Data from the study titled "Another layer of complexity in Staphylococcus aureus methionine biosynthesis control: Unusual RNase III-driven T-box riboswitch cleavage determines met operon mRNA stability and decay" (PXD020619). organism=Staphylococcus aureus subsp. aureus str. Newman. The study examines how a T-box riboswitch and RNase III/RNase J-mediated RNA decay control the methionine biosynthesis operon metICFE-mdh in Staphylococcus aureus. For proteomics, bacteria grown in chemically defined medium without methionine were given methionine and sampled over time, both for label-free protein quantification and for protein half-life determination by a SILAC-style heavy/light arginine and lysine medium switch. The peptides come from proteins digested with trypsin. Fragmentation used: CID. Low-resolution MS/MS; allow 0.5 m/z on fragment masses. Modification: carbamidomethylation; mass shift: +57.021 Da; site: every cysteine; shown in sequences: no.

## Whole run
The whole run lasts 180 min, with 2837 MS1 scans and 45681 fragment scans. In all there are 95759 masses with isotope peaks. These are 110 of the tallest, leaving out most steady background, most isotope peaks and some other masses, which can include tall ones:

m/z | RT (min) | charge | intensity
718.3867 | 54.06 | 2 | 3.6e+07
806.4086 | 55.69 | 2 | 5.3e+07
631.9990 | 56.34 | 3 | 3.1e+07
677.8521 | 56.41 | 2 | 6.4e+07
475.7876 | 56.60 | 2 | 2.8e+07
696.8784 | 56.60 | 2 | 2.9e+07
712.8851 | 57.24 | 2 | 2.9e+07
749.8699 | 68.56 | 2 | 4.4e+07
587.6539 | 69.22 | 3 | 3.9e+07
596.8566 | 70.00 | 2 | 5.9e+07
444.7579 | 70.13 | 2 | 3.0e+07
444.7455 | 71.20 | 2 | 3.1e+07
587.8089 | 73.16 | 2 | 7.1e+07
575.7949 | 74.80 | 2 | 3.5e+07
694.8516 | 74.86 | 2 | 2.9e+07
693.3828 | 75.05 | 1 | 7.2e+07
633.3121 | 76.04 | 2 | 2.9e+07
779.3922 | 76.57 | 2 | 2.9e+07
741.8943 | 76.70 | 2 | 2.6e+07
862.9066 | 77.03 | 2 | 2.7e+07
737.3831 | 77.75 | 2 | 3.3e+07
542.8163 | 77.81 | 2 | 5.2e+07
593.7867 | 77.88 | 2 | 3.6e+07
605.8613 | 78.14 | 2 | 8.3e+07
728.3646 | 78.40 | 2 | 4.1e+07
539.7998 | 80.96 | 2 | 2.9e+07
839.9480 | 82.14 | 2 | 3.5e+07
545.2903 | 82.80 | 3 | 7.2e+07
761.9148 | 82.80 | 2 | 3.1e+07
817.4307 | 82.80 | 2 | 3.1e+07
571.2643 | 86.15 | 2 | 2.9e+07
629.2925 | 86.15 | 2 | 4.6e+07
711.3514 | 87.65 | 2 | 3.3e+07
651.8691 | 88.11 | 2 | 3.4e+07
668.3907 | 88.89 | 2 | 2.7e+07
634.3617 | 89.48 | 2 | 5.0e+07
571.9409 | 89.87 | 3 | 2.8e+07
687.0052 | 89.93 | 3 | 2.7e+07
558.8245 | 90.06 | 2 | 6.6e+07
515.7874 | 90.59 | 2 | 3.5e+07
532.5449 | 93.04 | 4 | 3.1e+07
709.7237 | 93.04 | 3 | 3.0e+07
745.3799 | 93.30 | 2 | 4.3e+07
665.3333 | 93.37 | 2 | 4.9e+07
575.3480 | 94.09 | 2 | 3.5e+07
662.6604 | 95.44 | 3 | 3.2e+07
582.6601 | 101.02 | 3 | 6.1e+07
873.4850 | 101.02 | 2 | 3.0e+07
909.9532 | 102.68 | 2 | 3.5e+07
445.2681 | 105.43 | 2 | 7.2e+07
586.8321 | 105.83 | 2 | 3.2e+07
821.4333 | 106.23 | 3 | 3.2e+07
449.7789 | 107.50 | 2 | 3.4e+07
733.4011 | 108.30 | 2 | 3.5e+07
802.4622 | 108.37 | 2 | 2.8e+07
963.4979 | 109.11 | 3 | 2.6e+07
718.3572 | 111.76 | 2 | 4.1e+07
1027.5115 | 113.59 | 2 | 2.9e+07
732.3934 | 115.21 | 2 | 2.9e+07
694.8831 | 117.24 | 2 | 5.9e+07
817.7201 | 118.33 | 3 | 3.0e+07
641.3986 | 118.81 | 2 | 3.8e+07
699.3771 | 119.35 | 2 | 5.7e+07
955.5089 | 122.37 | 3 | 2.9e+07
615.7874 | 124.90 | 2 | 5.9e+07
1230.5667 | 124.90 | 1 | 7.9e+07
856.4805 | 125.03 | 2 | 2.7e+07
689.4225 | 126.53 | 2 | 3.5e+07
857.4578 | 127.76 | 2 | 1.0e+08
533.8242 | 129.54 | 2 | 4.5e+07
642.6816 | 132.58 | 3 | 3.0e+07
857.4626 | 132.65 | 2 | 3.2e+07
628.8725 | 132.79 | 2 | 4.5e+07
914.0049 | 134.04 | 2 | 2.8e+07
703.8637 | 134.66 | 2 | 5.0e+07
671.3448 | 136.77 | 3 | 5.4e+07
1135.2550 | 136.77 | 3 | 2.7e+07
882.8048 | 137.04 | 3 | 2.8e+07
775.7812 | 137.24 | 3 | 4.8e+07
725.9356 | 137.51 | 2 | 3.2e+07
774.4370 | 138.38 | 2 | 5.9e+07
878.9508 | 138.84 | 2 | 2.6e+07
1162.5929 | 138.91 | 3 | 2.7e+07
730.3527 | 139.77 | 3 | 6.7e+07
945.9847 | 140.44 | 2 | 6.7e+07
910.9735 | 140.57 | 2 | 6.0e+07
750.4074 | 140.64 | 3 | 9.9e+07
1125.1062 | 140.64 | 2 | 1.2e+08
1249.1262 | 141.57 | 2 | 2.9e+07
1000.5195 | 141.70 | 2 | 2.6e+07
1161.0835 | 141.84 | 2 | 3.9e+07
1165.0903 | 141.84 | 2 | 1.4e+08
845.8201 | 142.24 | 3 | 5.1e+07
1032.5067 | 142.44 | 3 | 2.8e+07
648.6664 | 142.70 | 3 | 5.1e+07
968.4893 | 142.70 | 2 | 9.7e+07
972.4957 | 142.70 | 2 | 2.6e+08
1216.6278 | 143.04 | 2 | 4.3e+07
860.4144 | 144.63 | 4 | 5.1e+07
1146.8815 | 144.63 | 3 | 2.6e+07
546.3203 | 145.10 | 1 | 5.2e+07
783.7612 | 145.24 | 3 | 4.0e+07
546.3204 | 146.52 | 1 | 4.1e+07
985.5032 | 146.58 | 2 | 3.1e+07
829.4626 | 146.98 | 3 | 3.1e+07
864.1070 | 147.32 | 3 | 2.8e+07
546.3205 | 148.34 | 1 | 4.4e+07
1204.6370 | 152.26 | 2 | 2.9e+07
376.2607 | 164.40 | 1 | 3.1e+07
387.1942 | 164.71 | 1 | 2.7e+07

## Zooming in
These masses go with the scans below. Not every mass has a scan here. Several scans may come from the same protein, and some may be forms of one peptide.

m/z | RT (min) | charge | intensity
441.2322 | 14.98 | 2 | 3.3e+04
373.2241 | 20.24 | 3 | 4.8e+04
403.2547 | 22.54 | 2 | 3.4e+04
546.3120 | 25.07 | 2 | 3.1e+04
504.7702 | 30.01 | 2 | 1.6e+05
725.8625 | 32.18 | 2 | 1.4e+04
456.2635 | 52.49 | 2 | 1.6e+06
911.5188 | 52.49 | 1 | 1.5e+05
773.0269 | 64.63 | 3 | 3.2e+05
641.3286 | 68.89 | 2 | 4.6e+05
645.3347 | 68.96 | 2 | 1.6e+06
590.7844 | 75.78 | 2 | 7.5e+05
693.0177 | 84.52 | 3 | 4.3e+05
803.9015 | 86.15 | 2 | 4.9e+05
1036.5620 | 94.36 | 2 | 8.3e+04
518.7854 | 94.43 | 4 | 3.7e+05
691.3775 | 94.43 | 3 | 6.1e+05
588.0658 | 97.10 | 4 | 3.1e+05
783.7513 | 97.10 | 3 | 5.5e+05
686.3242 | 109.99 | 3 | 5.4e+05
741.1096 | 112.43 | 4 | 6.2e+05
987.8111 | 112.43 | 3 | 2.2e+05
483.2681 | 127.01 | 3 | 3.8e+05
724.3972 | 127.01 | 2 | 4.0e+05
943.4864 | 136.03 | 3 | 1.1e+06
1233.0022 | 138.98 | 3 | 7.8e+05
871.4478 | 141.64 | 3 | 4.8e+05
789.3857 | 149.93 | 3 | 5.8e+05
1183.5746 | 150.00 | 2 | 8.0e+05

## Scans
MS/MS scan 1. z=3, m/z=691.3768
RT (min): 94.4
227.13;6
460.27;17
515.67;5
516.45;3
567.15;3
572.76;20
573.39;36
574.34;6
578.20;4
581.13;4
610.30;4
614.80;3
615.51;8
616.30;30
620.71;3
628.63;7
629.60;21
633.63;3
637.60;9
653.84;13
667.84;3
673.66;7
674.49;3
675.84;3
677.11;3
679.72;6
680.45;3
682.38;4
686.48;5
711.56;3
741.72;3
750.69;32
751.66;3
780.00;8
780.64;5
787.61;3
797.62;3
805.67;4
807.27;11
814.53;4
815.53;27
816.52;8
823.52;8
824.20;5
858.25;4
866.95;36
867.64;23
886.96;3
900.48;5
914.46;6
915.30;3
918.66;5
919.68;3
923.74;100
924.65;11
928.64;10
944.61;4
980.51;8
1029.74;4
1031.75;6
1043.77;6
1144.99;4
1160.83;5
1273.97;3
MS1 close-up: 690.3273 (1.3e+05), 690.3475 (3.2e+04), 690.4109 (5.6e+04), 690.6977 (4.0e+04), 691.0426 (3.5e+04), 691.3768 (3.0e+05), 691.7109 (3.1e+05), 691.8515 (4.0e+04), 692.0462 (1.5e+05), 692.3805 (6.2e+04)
Best match: ILISSHK(+8.01)LEDIELICDR(+10.01) (prob. 99%)
Annotated peaks: y3 +CDR(+10.01) = 460.27, y4 +I = 573.39, y5 +L = 686.48, y6 +E = 815.53, y7 +I = 928.64, y11++ = 711.56, y12++ +H = 780.00, y13++ +S = 823.52, y14++ +S = 866.95, y15++ +I = 923.74, y15+++ = 616.30, y16+++ +L = 653.84, b7 = 787.61, b9 +LE = 1029.74, b11++ +DI = 629.60, b13++ +EL = 750.69, b14++ +I = 807.27, b16++ +CD = 944.61, y4 isotope = 574.34, y6 isotope = 816.52

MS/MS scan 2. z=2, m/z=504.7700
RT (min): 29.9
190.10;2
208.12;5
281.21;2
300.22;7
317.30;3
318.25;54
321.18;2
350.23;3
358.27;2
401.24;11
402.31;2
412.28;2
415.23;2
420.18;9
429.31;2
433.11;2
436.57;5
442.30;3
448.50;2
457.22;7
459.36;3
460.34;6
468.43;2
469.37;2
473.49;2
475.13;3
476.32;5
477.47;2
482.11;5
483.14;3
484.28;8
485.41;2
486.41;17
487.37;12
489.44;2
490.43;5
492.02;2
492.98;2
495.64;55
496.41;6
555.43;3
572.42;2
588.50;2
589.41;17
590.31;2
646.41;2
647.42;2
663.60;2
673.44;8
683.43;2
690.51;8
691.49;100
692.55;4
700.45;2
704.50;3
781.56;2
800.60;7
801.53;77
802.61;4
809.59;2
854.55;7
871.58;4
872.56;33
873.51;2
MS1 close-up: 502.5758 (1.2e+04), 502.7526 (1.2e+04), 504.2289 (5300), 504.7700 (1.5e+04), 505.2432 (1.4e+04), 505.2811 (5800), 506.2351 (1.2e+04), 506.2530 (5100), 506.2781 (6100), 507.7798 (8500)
Best match: K(+8.01)APDVGDYK(+8.01) (prob. 99%)
Annotated peaks: y2 +YK(+8.01) = 318.25, y4 +GD = 490.43, y5 +V = 589.41, y6 +D = 704.50, y7 +P = 801.53, y7++ = 401.24, y8 +A = 872.56, b4 = 420.18, b7 +VGD = 691.49, y2-H2O = 300.22, y5-NH3 = 572.42, b7-H2O = 673.44, parent-H2O++ = 495.64, y5 isotope = 590.31, b7 isotope = 692.55, y7 isotope = 802.61, y8 isotope = 873.51

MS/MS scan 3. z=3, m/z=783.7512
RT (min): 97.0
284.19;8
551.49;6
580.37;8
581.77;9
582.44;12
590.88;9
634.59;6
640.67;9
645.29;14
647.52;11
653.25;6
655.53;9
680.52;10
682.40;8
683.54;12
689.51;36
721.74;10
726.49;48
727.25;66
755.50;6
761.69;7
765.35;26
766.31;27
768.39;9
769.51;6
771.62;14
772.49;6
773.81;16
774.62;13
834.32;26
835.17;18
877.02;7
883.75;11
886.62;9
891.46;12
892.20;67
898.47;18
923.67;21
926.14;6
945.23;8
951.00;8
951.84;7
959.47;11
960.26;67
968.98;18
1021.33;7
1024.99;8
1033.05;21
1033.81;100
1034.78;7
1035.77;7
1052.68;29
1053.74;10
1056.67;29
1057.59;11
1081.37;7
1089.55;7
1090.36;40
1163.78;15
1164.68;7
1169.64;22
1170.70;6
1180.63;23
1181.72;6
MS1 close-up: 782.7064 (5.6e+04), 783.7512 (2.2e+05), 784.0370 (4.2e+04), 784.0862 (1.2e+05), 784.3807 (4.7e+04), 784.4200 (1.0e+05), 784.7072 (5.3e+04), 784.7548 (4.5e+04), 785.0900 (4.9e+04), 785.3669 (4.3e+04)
Best match: GIIFK(+8.01)DTDSALQENEELFK(+8.01)K(+8.01) (prob. 99%)
Annotated peaks: y4 = 551.49, y5 +E = 680.52, y7 +NE = 923.67, y8 +E = 1052.68, y9 +Q = 1180.63, y9++ = 590.88, y10++ +L = 647.52, y12++ +SA = 726.49, y14++ +TD = 834.32, y15++ +D = 892.20, y16++ +K(+8.01) = 960.26, y17++ +F = 1033.81, y17+++ = 689.51, y18++ +I = 1090.36, y18+++ = 727.25, b3 +GII = 284.19, b6 +FK(+8.01)D = 682.40, b8 +TD = 898.47, b10 +SA = 1056.67, b11 +L = 1169.64, y16-H2O++ = 951.00, a7 = 755.50, y16+++ or b12-H2O++ = 640.67, y8 isotope = 1053.74, b10 isotope = 1057.59, b11 isotope = 1170.70, y9 isotope = 1181.72

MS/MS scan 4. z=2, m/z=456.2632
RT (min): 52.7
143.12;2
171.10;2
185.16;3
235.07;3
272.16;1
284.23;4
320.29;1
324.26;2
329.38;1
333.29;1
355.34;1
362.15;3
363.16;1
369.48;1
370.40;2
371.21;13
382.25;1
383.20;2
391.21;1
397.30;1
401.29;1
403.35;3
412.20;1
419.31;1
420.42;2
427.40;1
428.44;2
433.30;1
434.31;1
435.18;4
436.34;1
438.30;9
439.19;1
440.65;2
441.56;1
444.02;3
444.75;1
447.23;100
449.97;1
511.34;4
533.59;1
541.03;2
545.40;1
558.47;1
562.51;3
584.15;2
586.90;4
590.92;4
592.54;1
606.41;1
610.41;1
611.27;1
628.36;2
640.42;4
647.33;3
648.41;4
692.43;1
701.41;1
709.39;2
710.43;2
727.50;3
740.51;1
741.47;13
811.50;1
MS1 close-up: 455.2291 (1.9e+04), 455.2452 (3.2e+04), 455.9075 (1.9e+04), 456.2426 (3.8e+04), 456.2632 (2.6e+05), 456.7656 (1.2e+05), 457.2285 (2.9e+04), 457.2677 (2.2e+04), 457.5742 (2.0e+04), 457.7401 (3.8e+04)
Best match: GLTENIVR(+10.01) (prob. 99%)
Annotated peaks: y1 +R(+10.01) = 185.16, y2 +V = 284.23, y4 +NI = 511.34, y5 +E = 640.42, y6 +T = 741.47, y6++ = 371.21, b6 = 628.36, b7 +V = 727.50, b7-H2O = 709.39, parent-H2O++ = 447.23

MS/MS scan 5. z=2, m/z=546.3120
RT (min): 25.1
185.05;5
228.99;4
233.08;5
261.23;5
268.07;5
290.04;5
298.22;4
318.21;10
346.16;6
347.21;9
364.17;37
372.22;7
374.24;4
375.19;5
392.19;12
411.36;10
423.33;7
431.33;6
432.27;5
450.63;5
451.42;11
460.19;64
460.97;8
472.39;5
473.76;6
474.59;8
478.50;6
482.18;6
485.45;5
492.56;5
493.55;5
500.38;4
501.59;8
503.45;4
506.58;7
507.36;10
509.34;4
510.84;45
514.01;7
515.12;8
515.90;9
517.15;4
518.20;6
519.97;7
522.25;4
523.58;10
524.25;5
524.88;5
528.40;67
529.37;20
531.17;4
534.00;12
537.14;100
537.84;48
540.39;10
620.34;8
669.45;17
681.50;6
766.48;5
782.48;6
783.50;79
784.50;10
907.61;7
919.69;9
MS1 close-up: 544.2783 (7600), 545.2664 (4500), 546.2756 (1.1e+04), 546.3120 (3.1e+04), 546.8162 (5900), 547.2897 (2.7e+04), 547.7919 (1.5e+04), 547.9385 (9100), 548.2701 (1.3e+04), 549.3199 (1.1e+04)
Best match: ATK(+8.01)NEEILR(+10.01) (prob. 99%)
Annotated peaks: y2 +LR(+10.01) = 298.22, y3 +I = 411.36, y4 +E = 540.39, y5 +E = 669.45, y6 +N = 783.50, y6++ = 392.19, y7 +K(+8.01) = 919.69, y7++ = 460.19, y8++ +T = 510.84, b4 = 423.33, b6 +EE = 681.50, b8 +IL = 907.61, y7-H2O++ = 451.42, parent-H2O++ = 537.14, y6 isotope = 784.50

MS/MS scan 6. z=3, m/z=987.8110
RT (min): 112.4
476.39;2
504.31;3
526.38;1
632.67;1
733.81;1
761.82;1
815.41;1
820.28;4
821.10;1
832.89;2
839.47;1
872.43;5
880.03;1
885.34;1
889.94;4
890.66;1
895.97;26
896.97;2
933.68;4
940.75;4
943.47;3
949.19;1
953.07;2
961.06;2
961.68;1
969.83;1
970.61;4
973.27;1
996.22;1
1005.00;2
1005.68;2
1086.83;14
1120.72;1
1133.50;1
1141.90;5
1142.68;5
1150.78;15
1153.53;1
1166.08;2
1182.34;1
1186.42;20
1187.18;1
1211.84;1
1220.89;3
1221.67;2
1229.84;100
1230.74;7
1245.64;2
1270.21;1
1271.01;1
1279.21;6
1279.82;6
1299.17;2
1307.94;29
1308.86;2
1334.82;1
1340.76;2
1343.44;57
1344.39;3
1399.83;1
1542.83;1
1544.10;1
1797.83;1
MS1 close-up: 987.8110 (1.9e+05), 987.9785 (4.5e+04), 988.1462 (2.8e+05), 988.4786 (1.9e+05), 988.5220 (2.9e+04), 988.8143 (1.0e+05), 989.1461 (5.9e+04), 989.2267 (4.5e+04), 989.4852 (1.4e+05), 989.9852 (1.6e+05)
Best match: YLAGVSAQYESEVVYHNMEK(+8.01)ELEEK(+8.01) (prob. 99%)
Annotated peaks: y15++ = 940.75, y16++ +E = 1005.00, y17++ +Y = 1086.83, y18++ +Q = 1150.78, y19++ +A = 1186.42, y20++ +S = 1229.84, y20+++ = 820.28, y21++ +V = 1279.21, y22++ +G = 1307.94, y22+++ = 872.43, y23++ +A = 1343.44, y23+++ = 895.97, y24+++ +L = 933.68, b5 = 504.31, a5 = 476.39

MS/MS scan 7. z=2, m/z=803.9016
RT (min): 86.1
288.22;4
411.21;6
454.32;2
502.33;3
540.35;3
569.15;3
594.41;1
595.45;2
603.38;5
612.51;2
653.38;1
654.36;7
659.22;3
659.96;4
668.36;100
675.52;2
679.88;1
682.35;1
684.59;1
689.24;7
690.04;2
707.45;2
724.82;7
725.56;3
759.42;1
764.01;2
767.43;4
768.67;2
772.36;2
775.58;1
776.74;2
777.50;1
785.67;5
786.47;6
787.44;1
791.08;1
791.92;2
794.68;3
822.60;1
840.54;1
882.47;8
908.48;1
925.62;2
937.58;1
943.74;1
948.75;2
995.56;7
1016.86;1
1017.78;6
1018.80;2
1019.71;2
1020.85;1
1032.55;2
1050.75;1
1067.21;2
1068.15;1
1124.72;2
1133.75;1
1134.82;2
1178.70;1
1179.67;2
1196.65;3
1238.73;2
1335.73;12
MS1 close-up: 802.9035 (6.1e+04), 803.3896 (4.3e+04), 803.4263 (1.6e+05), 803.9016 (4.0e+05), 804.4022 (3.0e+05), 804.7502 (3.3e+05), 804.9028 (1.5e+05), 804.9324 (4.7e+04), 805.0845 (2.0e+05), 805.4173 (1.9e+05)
Best match: TGLPNELDLNEPER(+10.01) (prob. 99%)
Annotated peaks: y3 +PER(+10.01) = 411.21, y4 +E = 540.35, y5 +N = 654.36, y6 +L = 767.43, y7 +D = 882.47, y8 +L = 995.56, y10 +NE = 1238.73, y11 +P = 1335.73, y11++ = 668.36, b7 = 725.56, b11 = 1196.65

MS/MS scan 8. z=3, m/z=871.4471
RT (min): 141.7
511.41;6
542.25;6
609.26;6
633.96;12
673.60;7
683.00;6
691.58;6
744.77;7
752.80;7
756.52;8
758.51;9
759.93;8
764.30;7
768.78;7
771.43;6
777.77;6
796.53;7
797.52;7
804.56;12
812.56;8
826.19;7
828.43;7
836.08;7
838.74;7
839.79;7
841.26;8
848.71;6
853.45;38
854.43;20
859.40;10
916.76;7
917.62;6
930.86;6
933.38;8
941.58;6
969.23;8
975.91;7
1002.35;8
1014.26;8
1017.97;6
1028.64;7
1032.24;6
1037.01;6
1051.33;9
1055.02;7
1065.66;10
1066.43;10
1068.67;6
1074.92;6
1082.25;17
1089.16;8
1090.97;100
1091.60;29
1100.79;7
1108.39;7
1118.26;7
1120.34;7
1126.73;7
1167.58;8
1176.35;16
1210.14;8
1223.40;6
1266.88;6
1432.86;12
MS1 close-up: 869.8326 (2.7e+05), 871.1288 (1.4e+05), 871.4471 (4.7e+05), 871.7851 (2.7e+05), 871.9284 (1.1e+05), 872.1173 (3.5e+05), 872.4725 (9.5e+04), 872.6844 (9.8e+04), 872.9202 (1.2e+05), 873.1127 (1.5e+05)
Best match: FLILDEPTNGMDPDGSIDVLTTIK(+8.01) (prob. 70%); else something unlisted (prob. 30%)
Annotated peaks: y12 = 1266.88, y12++ = 633.96, y13++ +D = 691.58, y18++ = 941.58, y21++ +LDE = 1120.34, y22++ +I = 1176.35, b7 = 828.43

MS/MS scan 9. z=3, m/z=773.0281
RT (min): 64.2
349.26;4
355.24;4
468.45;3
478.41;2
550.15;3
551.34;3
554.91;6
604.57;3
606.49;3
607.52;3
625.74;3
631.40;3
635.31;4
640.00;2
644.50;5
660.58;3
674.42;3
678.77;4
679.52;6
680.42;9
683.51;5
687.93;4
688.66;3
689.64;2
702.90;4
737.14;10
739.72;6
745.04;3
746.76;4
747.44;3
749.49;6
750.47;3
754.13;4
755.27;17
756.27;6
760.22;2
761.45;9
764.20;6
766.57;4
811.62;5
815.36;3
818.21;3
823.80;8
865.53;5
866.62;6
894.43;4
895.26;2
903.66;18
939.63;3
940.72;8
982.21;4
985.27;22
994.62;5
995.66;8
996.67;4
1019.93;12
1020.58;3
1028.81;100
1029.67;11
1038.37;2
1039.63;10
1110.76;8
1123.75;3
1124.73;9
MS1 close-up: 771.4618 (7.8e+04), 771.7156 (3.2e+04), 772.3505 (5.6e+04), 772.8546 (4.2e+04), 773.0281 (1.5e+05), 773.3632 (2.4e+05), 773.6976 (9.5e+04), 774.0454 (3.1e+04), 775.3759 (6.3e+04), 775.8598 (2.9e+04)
Best match: TCSYCNGAGHVAVEQNTILGR(+10.01) (prob. 99%)
Annotated peaks: y3 +LGR(+10.01) = 355.24, y4 +I = 468.45, y6 +NT = 683.51, y7 +Q = 811.62, y8 +E = 940.72, y9 +V = 1039.63, y10 +A = 1110.76, y15++ = 766.57, y16++ +N = 823.80, y17++ +C = 903.66, y18++ +Y = 985.27, y19++ +S = 1028.81, b3 +TCS = 349.26, b10++ = 554.91, b12++ +VA = 640.00, b18++ = 982.21, b13-H2O++ or y19-H2O+++ = 680.42, y19-H2O++ or y19-NH3++ = 1019.93

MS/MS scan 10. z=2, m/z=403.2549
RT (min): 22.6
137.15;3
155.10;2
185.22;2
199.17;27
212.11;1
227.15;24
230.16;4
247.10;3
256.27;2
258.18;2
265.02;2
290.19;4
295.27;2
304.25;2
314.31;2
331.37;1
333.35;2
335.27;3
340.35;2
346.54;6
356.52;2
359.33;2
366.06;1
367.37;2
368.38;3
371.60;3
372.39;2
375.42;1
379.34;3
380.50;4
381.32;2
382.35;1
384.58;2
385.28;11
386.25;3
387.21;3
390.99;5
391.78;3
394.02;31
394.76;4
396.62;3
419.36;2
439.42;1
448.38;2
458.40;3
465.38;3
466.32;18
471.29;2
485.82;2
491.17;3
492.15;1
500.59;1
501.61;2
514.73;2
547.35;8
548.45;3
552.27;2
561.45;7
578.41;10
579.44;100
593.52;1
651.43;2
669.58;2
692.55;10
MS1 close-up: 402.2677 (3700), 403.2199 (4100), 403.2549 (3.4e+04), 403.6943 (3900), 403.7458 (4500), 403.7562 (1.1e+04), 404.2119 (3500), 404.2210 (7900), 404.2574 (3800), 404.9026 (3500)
Best match: ILISSHK(+8.01) (prob. 99%)
Annotated peaks: y3 +SHK(+8.01) = 379.34, y4 +S = 466.32, y5 +I = 579.44, y6 +L = 692.55, b2 +IL = 227.15, b3 +I = 340.35, b6 +SSH = 651.43, y4-H2O = 448.38, y5-H2O = 561.45, a2 = 199.17, parent-H2O++ = 394.02

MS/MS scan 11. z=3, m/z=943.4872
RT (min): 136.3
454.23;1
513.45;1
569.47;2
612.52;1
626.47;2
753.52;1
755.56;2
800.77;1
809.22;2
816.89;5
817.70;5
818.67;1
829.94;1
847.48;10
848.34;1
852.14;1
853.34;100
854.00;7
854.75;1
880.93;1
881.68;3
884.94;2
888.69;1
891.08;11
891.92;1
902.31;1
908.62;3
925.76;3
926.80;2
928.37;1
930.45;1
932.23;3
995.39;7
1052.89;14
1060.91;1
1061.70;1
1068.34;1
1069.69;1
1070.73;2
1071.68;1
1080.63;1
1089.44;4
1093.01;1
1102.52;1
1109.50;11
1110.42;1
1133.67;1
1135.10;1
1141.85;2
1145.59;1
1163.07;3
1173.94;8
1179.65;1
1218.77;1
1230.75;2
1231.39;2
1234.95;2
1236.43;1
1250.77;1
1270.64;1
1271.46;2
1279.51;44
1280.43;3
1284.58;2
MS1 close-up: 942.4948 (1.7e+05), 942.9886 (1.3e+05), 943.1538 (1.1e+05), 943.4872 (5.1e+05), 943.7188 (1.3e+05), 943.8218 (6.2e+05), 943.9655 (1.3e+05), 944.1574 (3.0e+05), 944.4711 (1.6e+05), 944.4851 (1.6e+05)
Best match: TGLPNELDLNEPER(+10.01)VAESVELMNLK(+8.01) (prob. 99%)
Annotated peaks: y6 = 755.56, y14++ = 816.89, y15++ +E = 881.68, y17++ +LN = 995.39, y18++ +D = 1052.89, y19++ +L = 1109.50, y20++ +E = 1173.94, y21++ +N = 1230.75, y22++ +P = 1279.51, y22+++ = 853.34, y23+++ +L = 891.08, y22-H2O+++ = 847.48

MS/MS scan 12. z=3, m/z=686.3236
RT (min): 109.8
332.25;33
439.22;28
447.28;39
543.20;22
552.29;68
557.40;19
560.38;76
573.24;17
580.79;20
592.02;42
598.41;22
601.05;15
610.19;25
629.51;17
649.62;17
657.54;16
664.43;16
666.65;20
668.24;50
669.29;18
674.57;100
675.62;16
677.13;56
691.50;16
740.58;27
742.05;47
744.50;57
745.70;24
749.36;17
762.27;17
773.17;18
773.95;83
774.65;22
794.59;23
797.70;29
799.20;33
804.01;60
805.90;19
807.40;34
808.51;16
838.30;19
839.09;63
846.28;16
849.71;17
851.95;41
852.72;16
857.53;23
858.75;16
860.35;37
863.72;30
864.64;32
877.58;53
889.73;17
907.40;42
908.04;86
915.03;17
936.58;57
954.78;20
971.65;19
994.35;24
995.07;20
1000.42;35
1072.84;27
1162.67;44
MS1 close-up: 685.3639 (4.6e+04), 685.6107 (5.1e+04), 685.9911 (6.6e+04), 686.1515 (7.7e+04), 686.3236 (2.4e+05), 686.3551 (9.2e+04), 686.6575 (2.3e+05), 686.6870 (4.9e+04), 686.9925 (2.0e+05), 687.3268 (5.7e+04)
Best match: EISNMK(+8.01)NEPEWMLDFR(+10.01) (prob. 99%)
Annotated peaks: y2 +FR(+10.01) = 332.25, y3 +D = 447.28, y4 +L = 560.38, y5 +M = 691.50, y6 +W = 877.58, y6++ = 439.22, y8++ +PE = 552.29, y11++ +K(+8.01)NE = 742.05, y12++ +M = 807.40, y13++ +N = 864.64, y14++ +S = 908.04, b12++ = 749.36, b13++ +L = 805.90, b14++ +D = 863.72, b12-H2O++ = 740.58

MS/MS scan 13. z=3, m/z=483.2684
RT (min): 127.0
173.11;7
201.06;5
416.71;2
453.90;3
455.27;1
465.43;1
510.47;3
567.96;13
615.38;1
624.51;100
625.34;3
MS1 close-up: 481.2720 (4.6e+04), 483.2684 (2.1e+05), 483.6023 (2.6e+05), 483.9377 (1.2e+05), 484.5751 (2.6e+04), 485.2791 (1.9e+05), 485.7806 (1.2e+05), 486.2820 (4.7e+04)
Best match: SLLDIASHDLK(+8.01)DI (prob. 90%)
Annotated peaks: y8++ = 453.90, y9++ +I = 510.47, y10++ +D = 567.96, y11++ +L = 624.51, b2 +SL = 201.06, a2 = 173.11

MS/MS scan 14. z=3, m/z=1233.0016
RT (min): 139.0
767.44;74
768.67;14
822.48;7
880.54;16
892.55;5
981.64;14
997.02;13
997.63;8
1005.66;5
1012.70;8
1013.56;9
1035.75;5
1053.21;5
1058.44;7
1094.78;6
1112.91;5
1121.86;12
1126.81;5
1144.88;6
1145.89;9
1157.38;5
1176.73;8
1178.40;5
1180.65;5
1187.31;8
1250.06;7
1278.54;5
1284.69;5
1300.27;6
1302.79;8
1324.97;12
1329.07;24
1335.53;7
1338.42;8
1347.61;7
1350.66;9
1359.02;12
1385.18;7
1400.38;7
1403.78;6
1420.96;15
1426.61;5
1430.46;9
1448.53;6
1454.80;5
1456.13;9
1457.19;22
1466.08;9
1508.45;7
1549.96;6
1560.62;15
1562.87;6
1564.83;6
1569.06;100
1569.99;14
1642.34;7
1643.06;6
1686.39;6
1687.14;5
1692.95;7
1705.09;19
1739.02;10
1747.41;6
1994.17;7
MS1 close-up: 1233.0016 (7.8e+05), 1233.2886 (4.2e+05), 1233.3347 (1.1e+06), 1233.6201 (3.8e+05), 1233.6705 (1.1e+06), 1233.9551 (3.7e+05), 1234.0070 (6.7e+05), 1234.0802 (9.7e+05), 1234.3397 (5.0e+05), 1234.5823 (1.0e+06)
Best match: LNVSFPQAALGDEIK(+8.01)IPTLNNEVMLTIPAGTQTGK(+8.01) (prob. 99%)
Annotated peaks: y8 = 767.44, y9 +I = 880.54, y10 +T = 981.64, y11 +L = 1094.78, y13 +VM = 1324.97, y19++ = 997.02, y21++ +K(+8.01)I = 1121.86, y24++ +DEI = 1300.27, y25++ +G = 1329.07, y27++ +AL = 1420.96, y30++ +PQA = 1569.06, b16 = 1705.09, b22++ = 1187.31, b25++ +VML = 1359.02, b27++ +TI = 1466.08, b32++ = 1692.95, b26-H2O++ = 1400.38

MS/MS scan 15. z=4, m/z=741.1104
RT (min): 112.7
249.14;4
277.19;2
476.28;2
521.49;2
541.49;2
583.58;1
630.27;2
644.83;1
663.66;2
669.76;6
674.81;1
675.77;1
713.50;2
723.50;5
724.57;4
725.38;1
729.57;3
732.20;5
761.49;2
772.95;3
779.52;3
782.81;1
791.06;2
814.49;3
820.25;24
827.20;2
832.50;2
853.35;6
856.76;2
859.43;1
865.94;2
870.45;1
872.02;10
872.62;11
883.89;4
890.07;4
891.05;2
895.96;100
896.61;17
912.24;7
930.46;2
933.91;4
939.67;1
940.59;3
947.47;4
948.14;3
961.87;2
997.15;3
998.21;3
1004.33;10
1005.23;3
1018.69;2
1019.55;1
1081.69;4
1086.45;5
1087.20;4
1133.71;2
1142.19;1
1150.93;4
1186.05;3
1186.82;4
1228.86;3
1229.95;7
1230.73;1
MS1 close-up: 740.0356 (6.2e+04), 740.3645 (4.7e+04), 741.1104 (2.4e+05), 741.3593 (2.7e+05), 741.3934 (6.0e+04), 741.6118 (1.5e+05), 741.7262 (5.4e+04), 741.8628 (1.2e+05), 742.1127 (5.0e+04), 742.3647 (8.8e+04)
Same neutral mass as scan 6, in a different charge state and at about the same time. The peaks in common include scan 6's y15++, y19++, y20+++, y22+++ and y23+++.
Best match: YLAGVSAQYESEVVYHNMEK(+8.01)ELEEK(+8.01) (prob. 99%)
Annotated peaks: y14++ = 896.61, y15++ +S = 940.59, y19++ = 1186.05, y20+++ +S = 820.25, y22+++ +GV = 872.02, y23+++ +A = 895.96, b2 +YL = 277.19, a2 = 249.14

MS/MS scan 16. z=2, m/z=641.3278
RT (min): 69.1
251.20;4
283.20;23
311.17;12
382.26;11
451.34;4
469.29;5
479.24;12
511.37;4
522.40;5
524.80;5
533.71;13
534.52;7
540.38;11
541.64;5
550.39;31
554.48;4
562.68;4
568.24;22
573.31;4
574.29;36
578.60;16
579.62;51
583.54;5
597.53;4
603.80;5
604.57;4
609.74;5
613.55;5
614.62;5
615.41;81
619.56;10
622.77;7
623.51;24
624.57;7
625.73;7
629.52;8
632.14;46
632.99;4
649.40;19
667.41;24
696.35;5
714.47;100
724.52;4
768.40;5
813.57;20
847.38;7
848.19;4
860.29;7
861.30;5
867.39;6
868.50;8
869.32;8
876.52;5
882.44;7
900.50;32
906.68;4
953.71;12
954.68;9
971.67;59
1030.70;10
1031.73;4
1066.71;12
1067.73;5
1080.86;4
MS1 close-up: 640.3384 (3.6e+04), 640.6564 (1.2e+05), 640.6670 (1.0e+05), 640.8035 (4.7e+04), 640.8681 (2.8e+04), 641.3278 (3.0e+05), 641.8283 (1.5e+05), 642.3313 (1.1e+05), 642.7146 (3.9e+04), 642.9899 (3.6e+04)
Best match: YFASVVPAADNK (prob. 99%)
Annotated peaks: y6 = 615.41, y7 +V = 714.47, y8 +V = 813.57, y9 +S = 900.50, y10 +A = 971.67, b2 +YF = 311.17, b3 +A = 382.26, b4 +S = 469.29, b5 +V = 568.24, b6 +V = 667.41, b9 +PAA = 906.68, y7-H2O = 696.35, b5-H2O = 550.39, b6-H2O = 649.40, a2 = 283.20, a5 = 540.38, parent-H2O++ = 632.14

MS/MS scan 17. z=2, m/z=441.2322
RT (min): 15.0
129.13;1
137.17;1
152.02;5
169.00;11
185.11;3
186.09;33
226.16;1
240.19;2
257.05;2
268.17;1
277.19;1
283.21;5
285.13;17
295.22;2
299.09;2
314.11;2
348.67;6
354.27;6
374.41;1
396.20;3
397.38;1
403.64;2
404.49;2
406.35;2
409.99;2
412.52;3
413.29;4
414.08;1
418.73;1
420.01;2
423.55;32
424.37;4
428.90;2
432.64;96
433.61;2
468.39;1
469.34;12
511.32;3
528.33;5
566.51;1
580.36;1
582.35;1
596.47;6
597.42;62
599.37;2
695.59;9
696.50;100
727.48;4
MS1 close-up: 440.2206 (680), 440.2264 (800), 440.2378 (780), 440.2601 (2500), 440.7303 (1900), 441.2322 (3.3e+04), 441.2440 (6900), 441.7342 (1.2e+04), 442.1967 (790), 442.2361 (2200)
Best match: GQVQDAGAK(+8.01) (prob. 99%)
Annotated peaks: y3 +GAK(+8.01) = 283.21, y4 +A = 354.27, y5 +D = 469.34, y6 +Q = 597.42, y7 +V = 696.50, b2 +GQ = 186.09, b3 +V = 285.13, b4 +Q = 413.29, b5 +D = 528.33, b6 +A = 599.37, b8 +GA = 727.48, b2-NH3 = 169.00, b4-NH3 = 396.20, b5-NH3 = 511.32, parent-H2O++ = 432.64, b4-NH3 isotope = 397.38

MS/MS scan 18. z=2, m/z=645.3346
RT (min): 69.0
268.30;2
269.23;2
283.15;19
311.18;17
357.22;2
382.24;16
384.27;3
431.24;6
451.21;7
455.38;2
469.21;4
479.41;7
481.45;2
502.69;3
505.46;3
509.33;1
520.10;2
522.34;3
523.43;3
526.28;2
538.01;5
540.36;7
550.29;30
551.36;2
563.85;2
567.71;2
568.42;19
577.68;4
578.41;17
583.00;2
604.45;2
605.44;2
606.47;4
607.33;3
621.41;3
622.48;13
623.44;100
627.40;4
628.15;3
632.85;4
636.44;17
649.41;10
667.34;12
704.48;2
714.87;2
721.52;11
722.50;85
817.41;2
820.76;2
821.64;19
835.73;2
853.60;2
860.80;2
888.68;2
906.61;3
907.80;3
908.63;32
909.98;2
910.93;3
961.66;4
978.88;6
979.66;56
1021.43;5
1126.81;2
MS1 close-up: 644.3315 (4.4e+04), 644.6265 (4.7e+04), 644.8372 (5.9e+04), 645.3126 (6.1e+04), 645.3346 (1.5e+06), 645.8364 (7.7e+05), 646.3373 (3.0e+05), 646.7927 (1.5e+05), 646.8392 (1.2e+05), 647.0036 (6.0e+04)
Against scan 16, the neutral mass is about 8.01 Da heavier. Recurring here: scan 16's b2, b3, b4, b5, b6 and b9. Moved by the same mass: that scan's y6 to 623.44, y7 to 722.50, y8 to 821.64, y9 to 908.63, y10 to 979.66.
Best match: YFASVVPAADNK(+8.01) (prob. 99%)
Annotated peaks: y2 +NK(+8.01) = 269.23, y3 +D = 384.27, y4 +A = 455.38, y5 +A = 526.28, y6 +P = 623.44, y7 +V = 722.50, y8 +V = 821.64, y9 +S = 908.63, y10 +A = 979.66, b2 +YF = 311.18, b3 +A = 382.24, b4 +S = 469.21, b5 +V = 568.42, b6 +V = 667.34, b9 +PAA = 906.61, y6-H2O = 605.44, y6-NH3 = 606.47, y7-H2O = 704.48, y10-H2O = 961.66, b4-H2O = 451.21, b5-H2O = 550.29, b6-H2O = 649.41, b9-H2O = 888.68, a2 = 283.15, a5 = 540.36, parent-H2O++ = 636.44, b5-H2O isotope = 551.36

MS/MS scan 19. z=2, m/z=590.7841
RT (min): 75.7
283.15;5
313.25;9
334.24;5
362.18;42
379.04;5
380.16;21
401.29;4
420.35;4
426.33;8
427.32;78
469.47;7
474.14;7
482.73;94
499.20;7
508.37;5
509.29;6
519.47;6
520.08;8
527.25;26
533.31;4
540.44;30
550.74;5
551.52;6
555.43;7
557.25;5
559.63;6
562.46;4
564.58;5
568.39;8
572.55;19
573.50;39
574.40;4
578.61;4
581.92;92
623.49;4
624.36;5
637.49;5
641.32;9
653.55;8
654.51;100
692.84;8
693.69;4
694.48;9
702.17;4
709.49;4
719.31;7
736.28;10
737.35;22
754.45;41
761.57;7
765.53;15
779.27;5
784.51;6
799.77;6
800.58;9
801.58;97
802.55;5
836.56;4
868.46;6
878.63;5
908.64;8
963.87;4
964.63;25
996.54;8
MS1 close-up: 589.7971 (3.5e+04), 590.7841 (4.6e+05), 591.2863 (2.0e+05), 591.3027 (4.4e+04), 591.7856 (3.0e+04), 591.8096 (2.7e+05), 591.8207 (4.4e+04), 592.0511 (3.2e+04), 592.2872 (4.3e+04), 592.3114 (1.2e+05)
Best match: DTYFNINQR(+10.01) (prob. 99%)
Annotated peaks: y2 +QR(+10.01) = 313.25, y3 +N = 427.32, y4 +I = 540.44, y5 +N = 654.51, y6 +F = 801.58, y6++ = 401.29, y7 +Y = 964.63, y7++ = 482.73, y8++ +T = 533.31, b3 +DTY = 380.16, b4 +F = 527.25, b5 +N = 641.32, b6 +I = 754.45, b7 +N = 868.46, b8 +Q = 996.54, y5-NH3 = 637.49, y6-NH3 = 784.51, b3-H2O = 362.18, b4-H2O = 509.29, b5-NH3 = 624.36, b6-NH3 = 737.35, parent-H2O++ = 581.92, y6 isotope = 802.55

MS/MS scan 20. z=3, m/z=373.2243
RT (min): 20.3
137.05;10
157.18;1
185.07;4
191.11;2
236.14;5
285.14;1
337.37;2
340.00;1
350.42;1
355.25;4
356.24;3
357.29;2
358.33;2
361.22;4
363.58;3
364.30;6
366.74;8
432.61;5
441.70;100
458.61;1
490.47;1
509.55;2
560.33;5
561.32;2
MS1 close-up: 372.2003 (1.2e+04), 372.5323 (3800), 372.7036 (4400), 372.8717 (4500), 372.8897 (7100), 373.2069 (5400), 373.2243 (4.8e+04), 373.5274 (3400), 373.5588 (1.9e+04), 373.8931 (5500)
Best match: VK(+8.01)PSETFK(+8.01)R(+10.01) (prob. 98%)
Annotated peaks: y1 +R(+10.01) = 185.07, y7++ = 441.70, b2 +VK(+8.01) = 236.14

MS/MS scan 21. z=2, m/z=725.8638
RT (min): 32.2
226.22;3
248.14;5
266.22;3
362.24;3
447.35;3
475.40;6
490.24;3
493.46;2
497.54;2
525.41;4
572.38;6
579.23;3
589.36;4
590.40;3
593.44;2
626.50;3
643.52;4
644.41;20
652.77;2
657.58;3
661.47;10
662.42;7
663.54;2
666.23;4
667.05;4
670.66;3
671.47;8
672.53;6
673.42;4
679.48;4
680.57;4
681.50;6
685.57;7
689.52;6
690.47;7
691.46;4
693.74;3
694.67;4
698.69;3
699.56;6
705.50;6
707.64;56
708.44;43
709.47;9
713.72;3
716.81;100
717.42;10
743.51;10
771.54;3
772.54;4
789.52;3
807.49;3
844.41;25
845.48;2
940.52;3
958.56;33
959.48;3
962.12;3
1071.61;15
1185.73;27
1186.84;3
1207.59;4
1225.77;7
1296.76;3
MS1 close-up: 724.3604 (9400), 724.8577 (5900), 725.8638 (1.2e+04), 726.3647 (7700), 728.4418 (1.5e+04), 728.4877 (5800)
Best match: EK(+8.01)NLNTVCEEAK(+8.01) (prob. 99%)
Annotated peaks: y2 +AK(+8.01) = 226.22, y5 +CEE = 644.41, y6 +V = 743.51, y7 +T = 844.41, y8 +N = 958.56, y9 +L = 1071.61, y10 +N = 1185.73, y10++ = 593.44, y11++ +K(+8.01) = 661.47, b2 +EK(+8.01) = 266.22, b4 +NL = 493.46, b7 +NTV = 807.49, b10 +CEE = 1225.77, b11 +A = 1296.76, y8-H2O = 940.52, b3-H2O = 362.24, b4-H2O = 475.40, b5-H2O = 589.36, b6-H2O = 690.47, b7-H2O = 789.52, b10-H2O = 1207.59, parent-H2O++ = 716.81, y7 isotope = 845.48, y8 isotope = 959.48, y10 isotope = 1186.84

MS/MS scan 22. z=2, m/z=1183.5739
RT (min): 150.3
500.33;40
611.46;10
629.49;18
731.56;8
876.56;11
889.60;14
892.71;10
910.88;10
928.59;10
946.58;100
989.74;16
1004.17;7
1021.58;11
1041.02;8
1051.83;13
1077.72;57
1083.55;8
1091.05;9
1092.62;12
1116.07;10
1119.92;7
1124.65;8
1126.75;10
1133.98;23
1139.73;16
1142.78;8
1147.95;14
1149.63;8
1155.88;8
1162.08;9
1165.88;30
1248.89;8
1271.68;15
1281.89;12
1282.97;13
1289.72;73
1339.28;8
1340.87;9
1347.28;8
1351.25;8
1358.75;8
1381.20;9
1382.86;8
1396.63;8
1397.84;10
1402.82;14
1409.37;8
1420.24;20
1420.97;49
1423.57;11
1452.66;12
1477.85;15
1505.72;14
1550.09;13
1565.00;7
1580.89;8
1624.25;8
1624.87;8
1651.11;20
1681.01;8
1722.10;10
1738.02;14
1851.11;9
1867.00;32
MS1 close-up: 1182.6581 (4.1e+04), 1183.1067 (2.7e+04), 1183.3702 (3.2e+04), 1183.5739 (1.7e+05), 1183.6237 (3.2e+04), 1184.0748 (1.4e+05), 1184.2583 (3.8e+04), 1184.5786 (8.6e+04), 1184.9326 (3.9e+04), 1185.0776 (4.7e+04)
Best match: GISEEEATEMIVMGFIEPFTK(+8.01) (prob. 99%)
Annotated peaks: y4 = 500.33, y5 +E = 629.49, y7 +FI = 889.60, y9 +MG = 1077.72, y12 +MIV = 1420.97, y13 +E = 1550.09, y14 +T = 1651.11, y15 +A = 1722.10, y16 +E = 1851.11, b14 = 1477.85, b15 +F = 1624.87, b16 +I = 1738.02, b17 +E = 1867.00, y5-H2O = 611.46, b9-H2O = 928.59, b12-H2O = 1271.68, b9 or y8 = 946.58, y11 or b12 = 1289.72, b13-H2O or y12-H2O = 1402.82

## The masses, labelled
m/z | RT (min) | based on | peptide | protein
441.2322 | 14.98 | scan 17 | GQVQDAGAK(+8.01) | SAV0846
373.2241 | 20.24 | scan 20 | VK(+8.01)PSETFK(+8.01)R(+10.01) | dnaJ
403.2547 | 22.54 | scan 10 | ILISSHK(+8.01) | ABC transporter ATP-binding protein (A0A0H3K9G3)
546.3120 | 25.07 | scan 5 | ATK(+8.01)NEEILR(+10.01) | lipA
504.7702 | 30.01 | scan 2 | K(+8.01)APDVGDYK(+8.01) | SAV0846
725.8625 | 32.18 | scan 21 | EK(+8.01)NLNTVCEEAK(+8.01) | lipA
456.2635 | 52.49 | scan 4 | GLTENIVR(+10.01) | SAV0846
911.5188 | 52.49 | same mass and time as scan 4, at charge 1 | GLTENIVR(+10.01) | SAV0846
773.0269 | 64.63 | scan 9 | TCSYCNGAGHVAVEQNTILGR(+10.01) | dnaJ
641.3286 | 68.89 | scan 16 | YFASVVPAADNK | SAV0846
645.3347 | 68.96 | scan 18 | YFASVVPAADNK(+8.01) | SAV0846
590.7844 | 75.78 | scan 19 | DTYFNINQR(+10.01) | ABC transporter ATP-binding protein (A0A0H3K9G3)
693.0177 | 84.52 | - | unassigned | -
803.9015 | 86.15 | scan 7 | TGLPNELDLNEPER(+10.01) | lipA
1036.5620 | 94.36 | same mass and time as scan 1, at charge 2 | ILISSHK(+8.01)LEDIELICDR(+10.01) | ABC transporter ATP-binding protein (A0A0H3K9G3)
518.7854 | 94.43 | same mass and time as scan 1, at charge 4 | ILISSHK(+8.01)LEDIELICDR(+10.01) | ABC transporter ATP-binding protein (A0A0H3K9G3)
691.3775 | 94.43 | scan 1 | ILISSHK(+8.01)LEDIELICDR(+10.01) | ABC transporter ATP-binding protein (A0A0H3K9G3)
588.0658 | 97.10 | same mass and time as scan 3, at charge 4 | GIIFK(+8.01)DTDSALQENEELFK(+8.01)K(+8.01) | SAV0846
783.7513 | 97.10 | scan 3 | GIIFK(+8.01)DTDSALQENEELFK(+8.01)K(+8.01) | SAV0846
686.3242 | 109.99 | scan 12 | EISNMK(+8.01)NEPEWMLDFR(+10.01) | SAV0846
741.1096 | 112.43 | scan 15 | YLAGVSAQYESEVVYHNMEK(+8.01)ELEEK(+8.01) | SAV0846
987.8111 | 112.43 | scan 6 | YLAGVSAQYESEVVYHNMEK(+8.01)ELEEK(+8.01) | SAV0846
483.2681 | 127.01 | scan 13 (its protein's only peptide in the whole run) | SLLDIASHDLK(+8.01)DI | Phi PV83 orf 10-like protein (A0A0Z0RIK8) (rests on one peptide)
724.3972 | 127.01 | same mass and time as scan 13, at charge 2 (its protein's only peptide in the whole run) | SLLDIASHDLK(+8.01)DI | Phi PV83 orf 10-like protein (A0A0Z0RIK8) (rests on one peptide)
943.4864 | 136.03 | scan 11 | TGLPNELDLNEPER(+10.01)VAESVELMNLK(+8.01) | lipA
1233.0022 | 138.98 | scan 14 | LNVSFPQAALGDEIK(+8.01)IPTLNNEVMLTIPAGTQTGK(+8.01) | dnaJ
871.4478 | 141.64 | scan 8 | FLILDEPTNGMDPDGSIDVLTTIK(+8.01) (uncertain) | ABC transporter ATP-binding protein (A0A0H3K9G3), if the peptide is right
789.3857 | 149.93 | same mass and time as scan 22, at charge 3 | GISEEEATEMIVMGFIEPFTK(+8.01) | SAV0846
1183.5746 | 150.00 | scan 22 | GISEEEATEMIVMGFIEPFTK(+8.01) | SAV0846

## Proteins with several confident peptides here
- Scans 1, 10 and 19: 3 peptides of ABC transporter ATP-binding protein (NWMN_1867, A0A0H3K9G3). These scans cover residues 173-189 and 279-287 of its 290 residues. Scan 8 may belong here too.
- Scans 2, 3, 4, 6, 12, 15, 16, 17, 18 and 22: 8 peptides of Iron-sulfur cluster assembly SufBD family protein SAV0846 (SAV0846, Q99VF9). These scans cover residues 4-12, 28-51, 115-171, 322-330 and 422-442 of its 465 residues.
- Scans 5, 7, 11 and 21: 4 peptides of Lipoyl synthase (lipA, A6QFD6). These scans cover residues 2-10, 34-45 and 79-103 of its 305 residues.
- Scans 9, 14 and 20: 3 peptides of Chaperone protein DnaJ (dnaJ, A6QHC2). These scans cover residues 165-185, 259-267 and 276-310 of its 379 residues.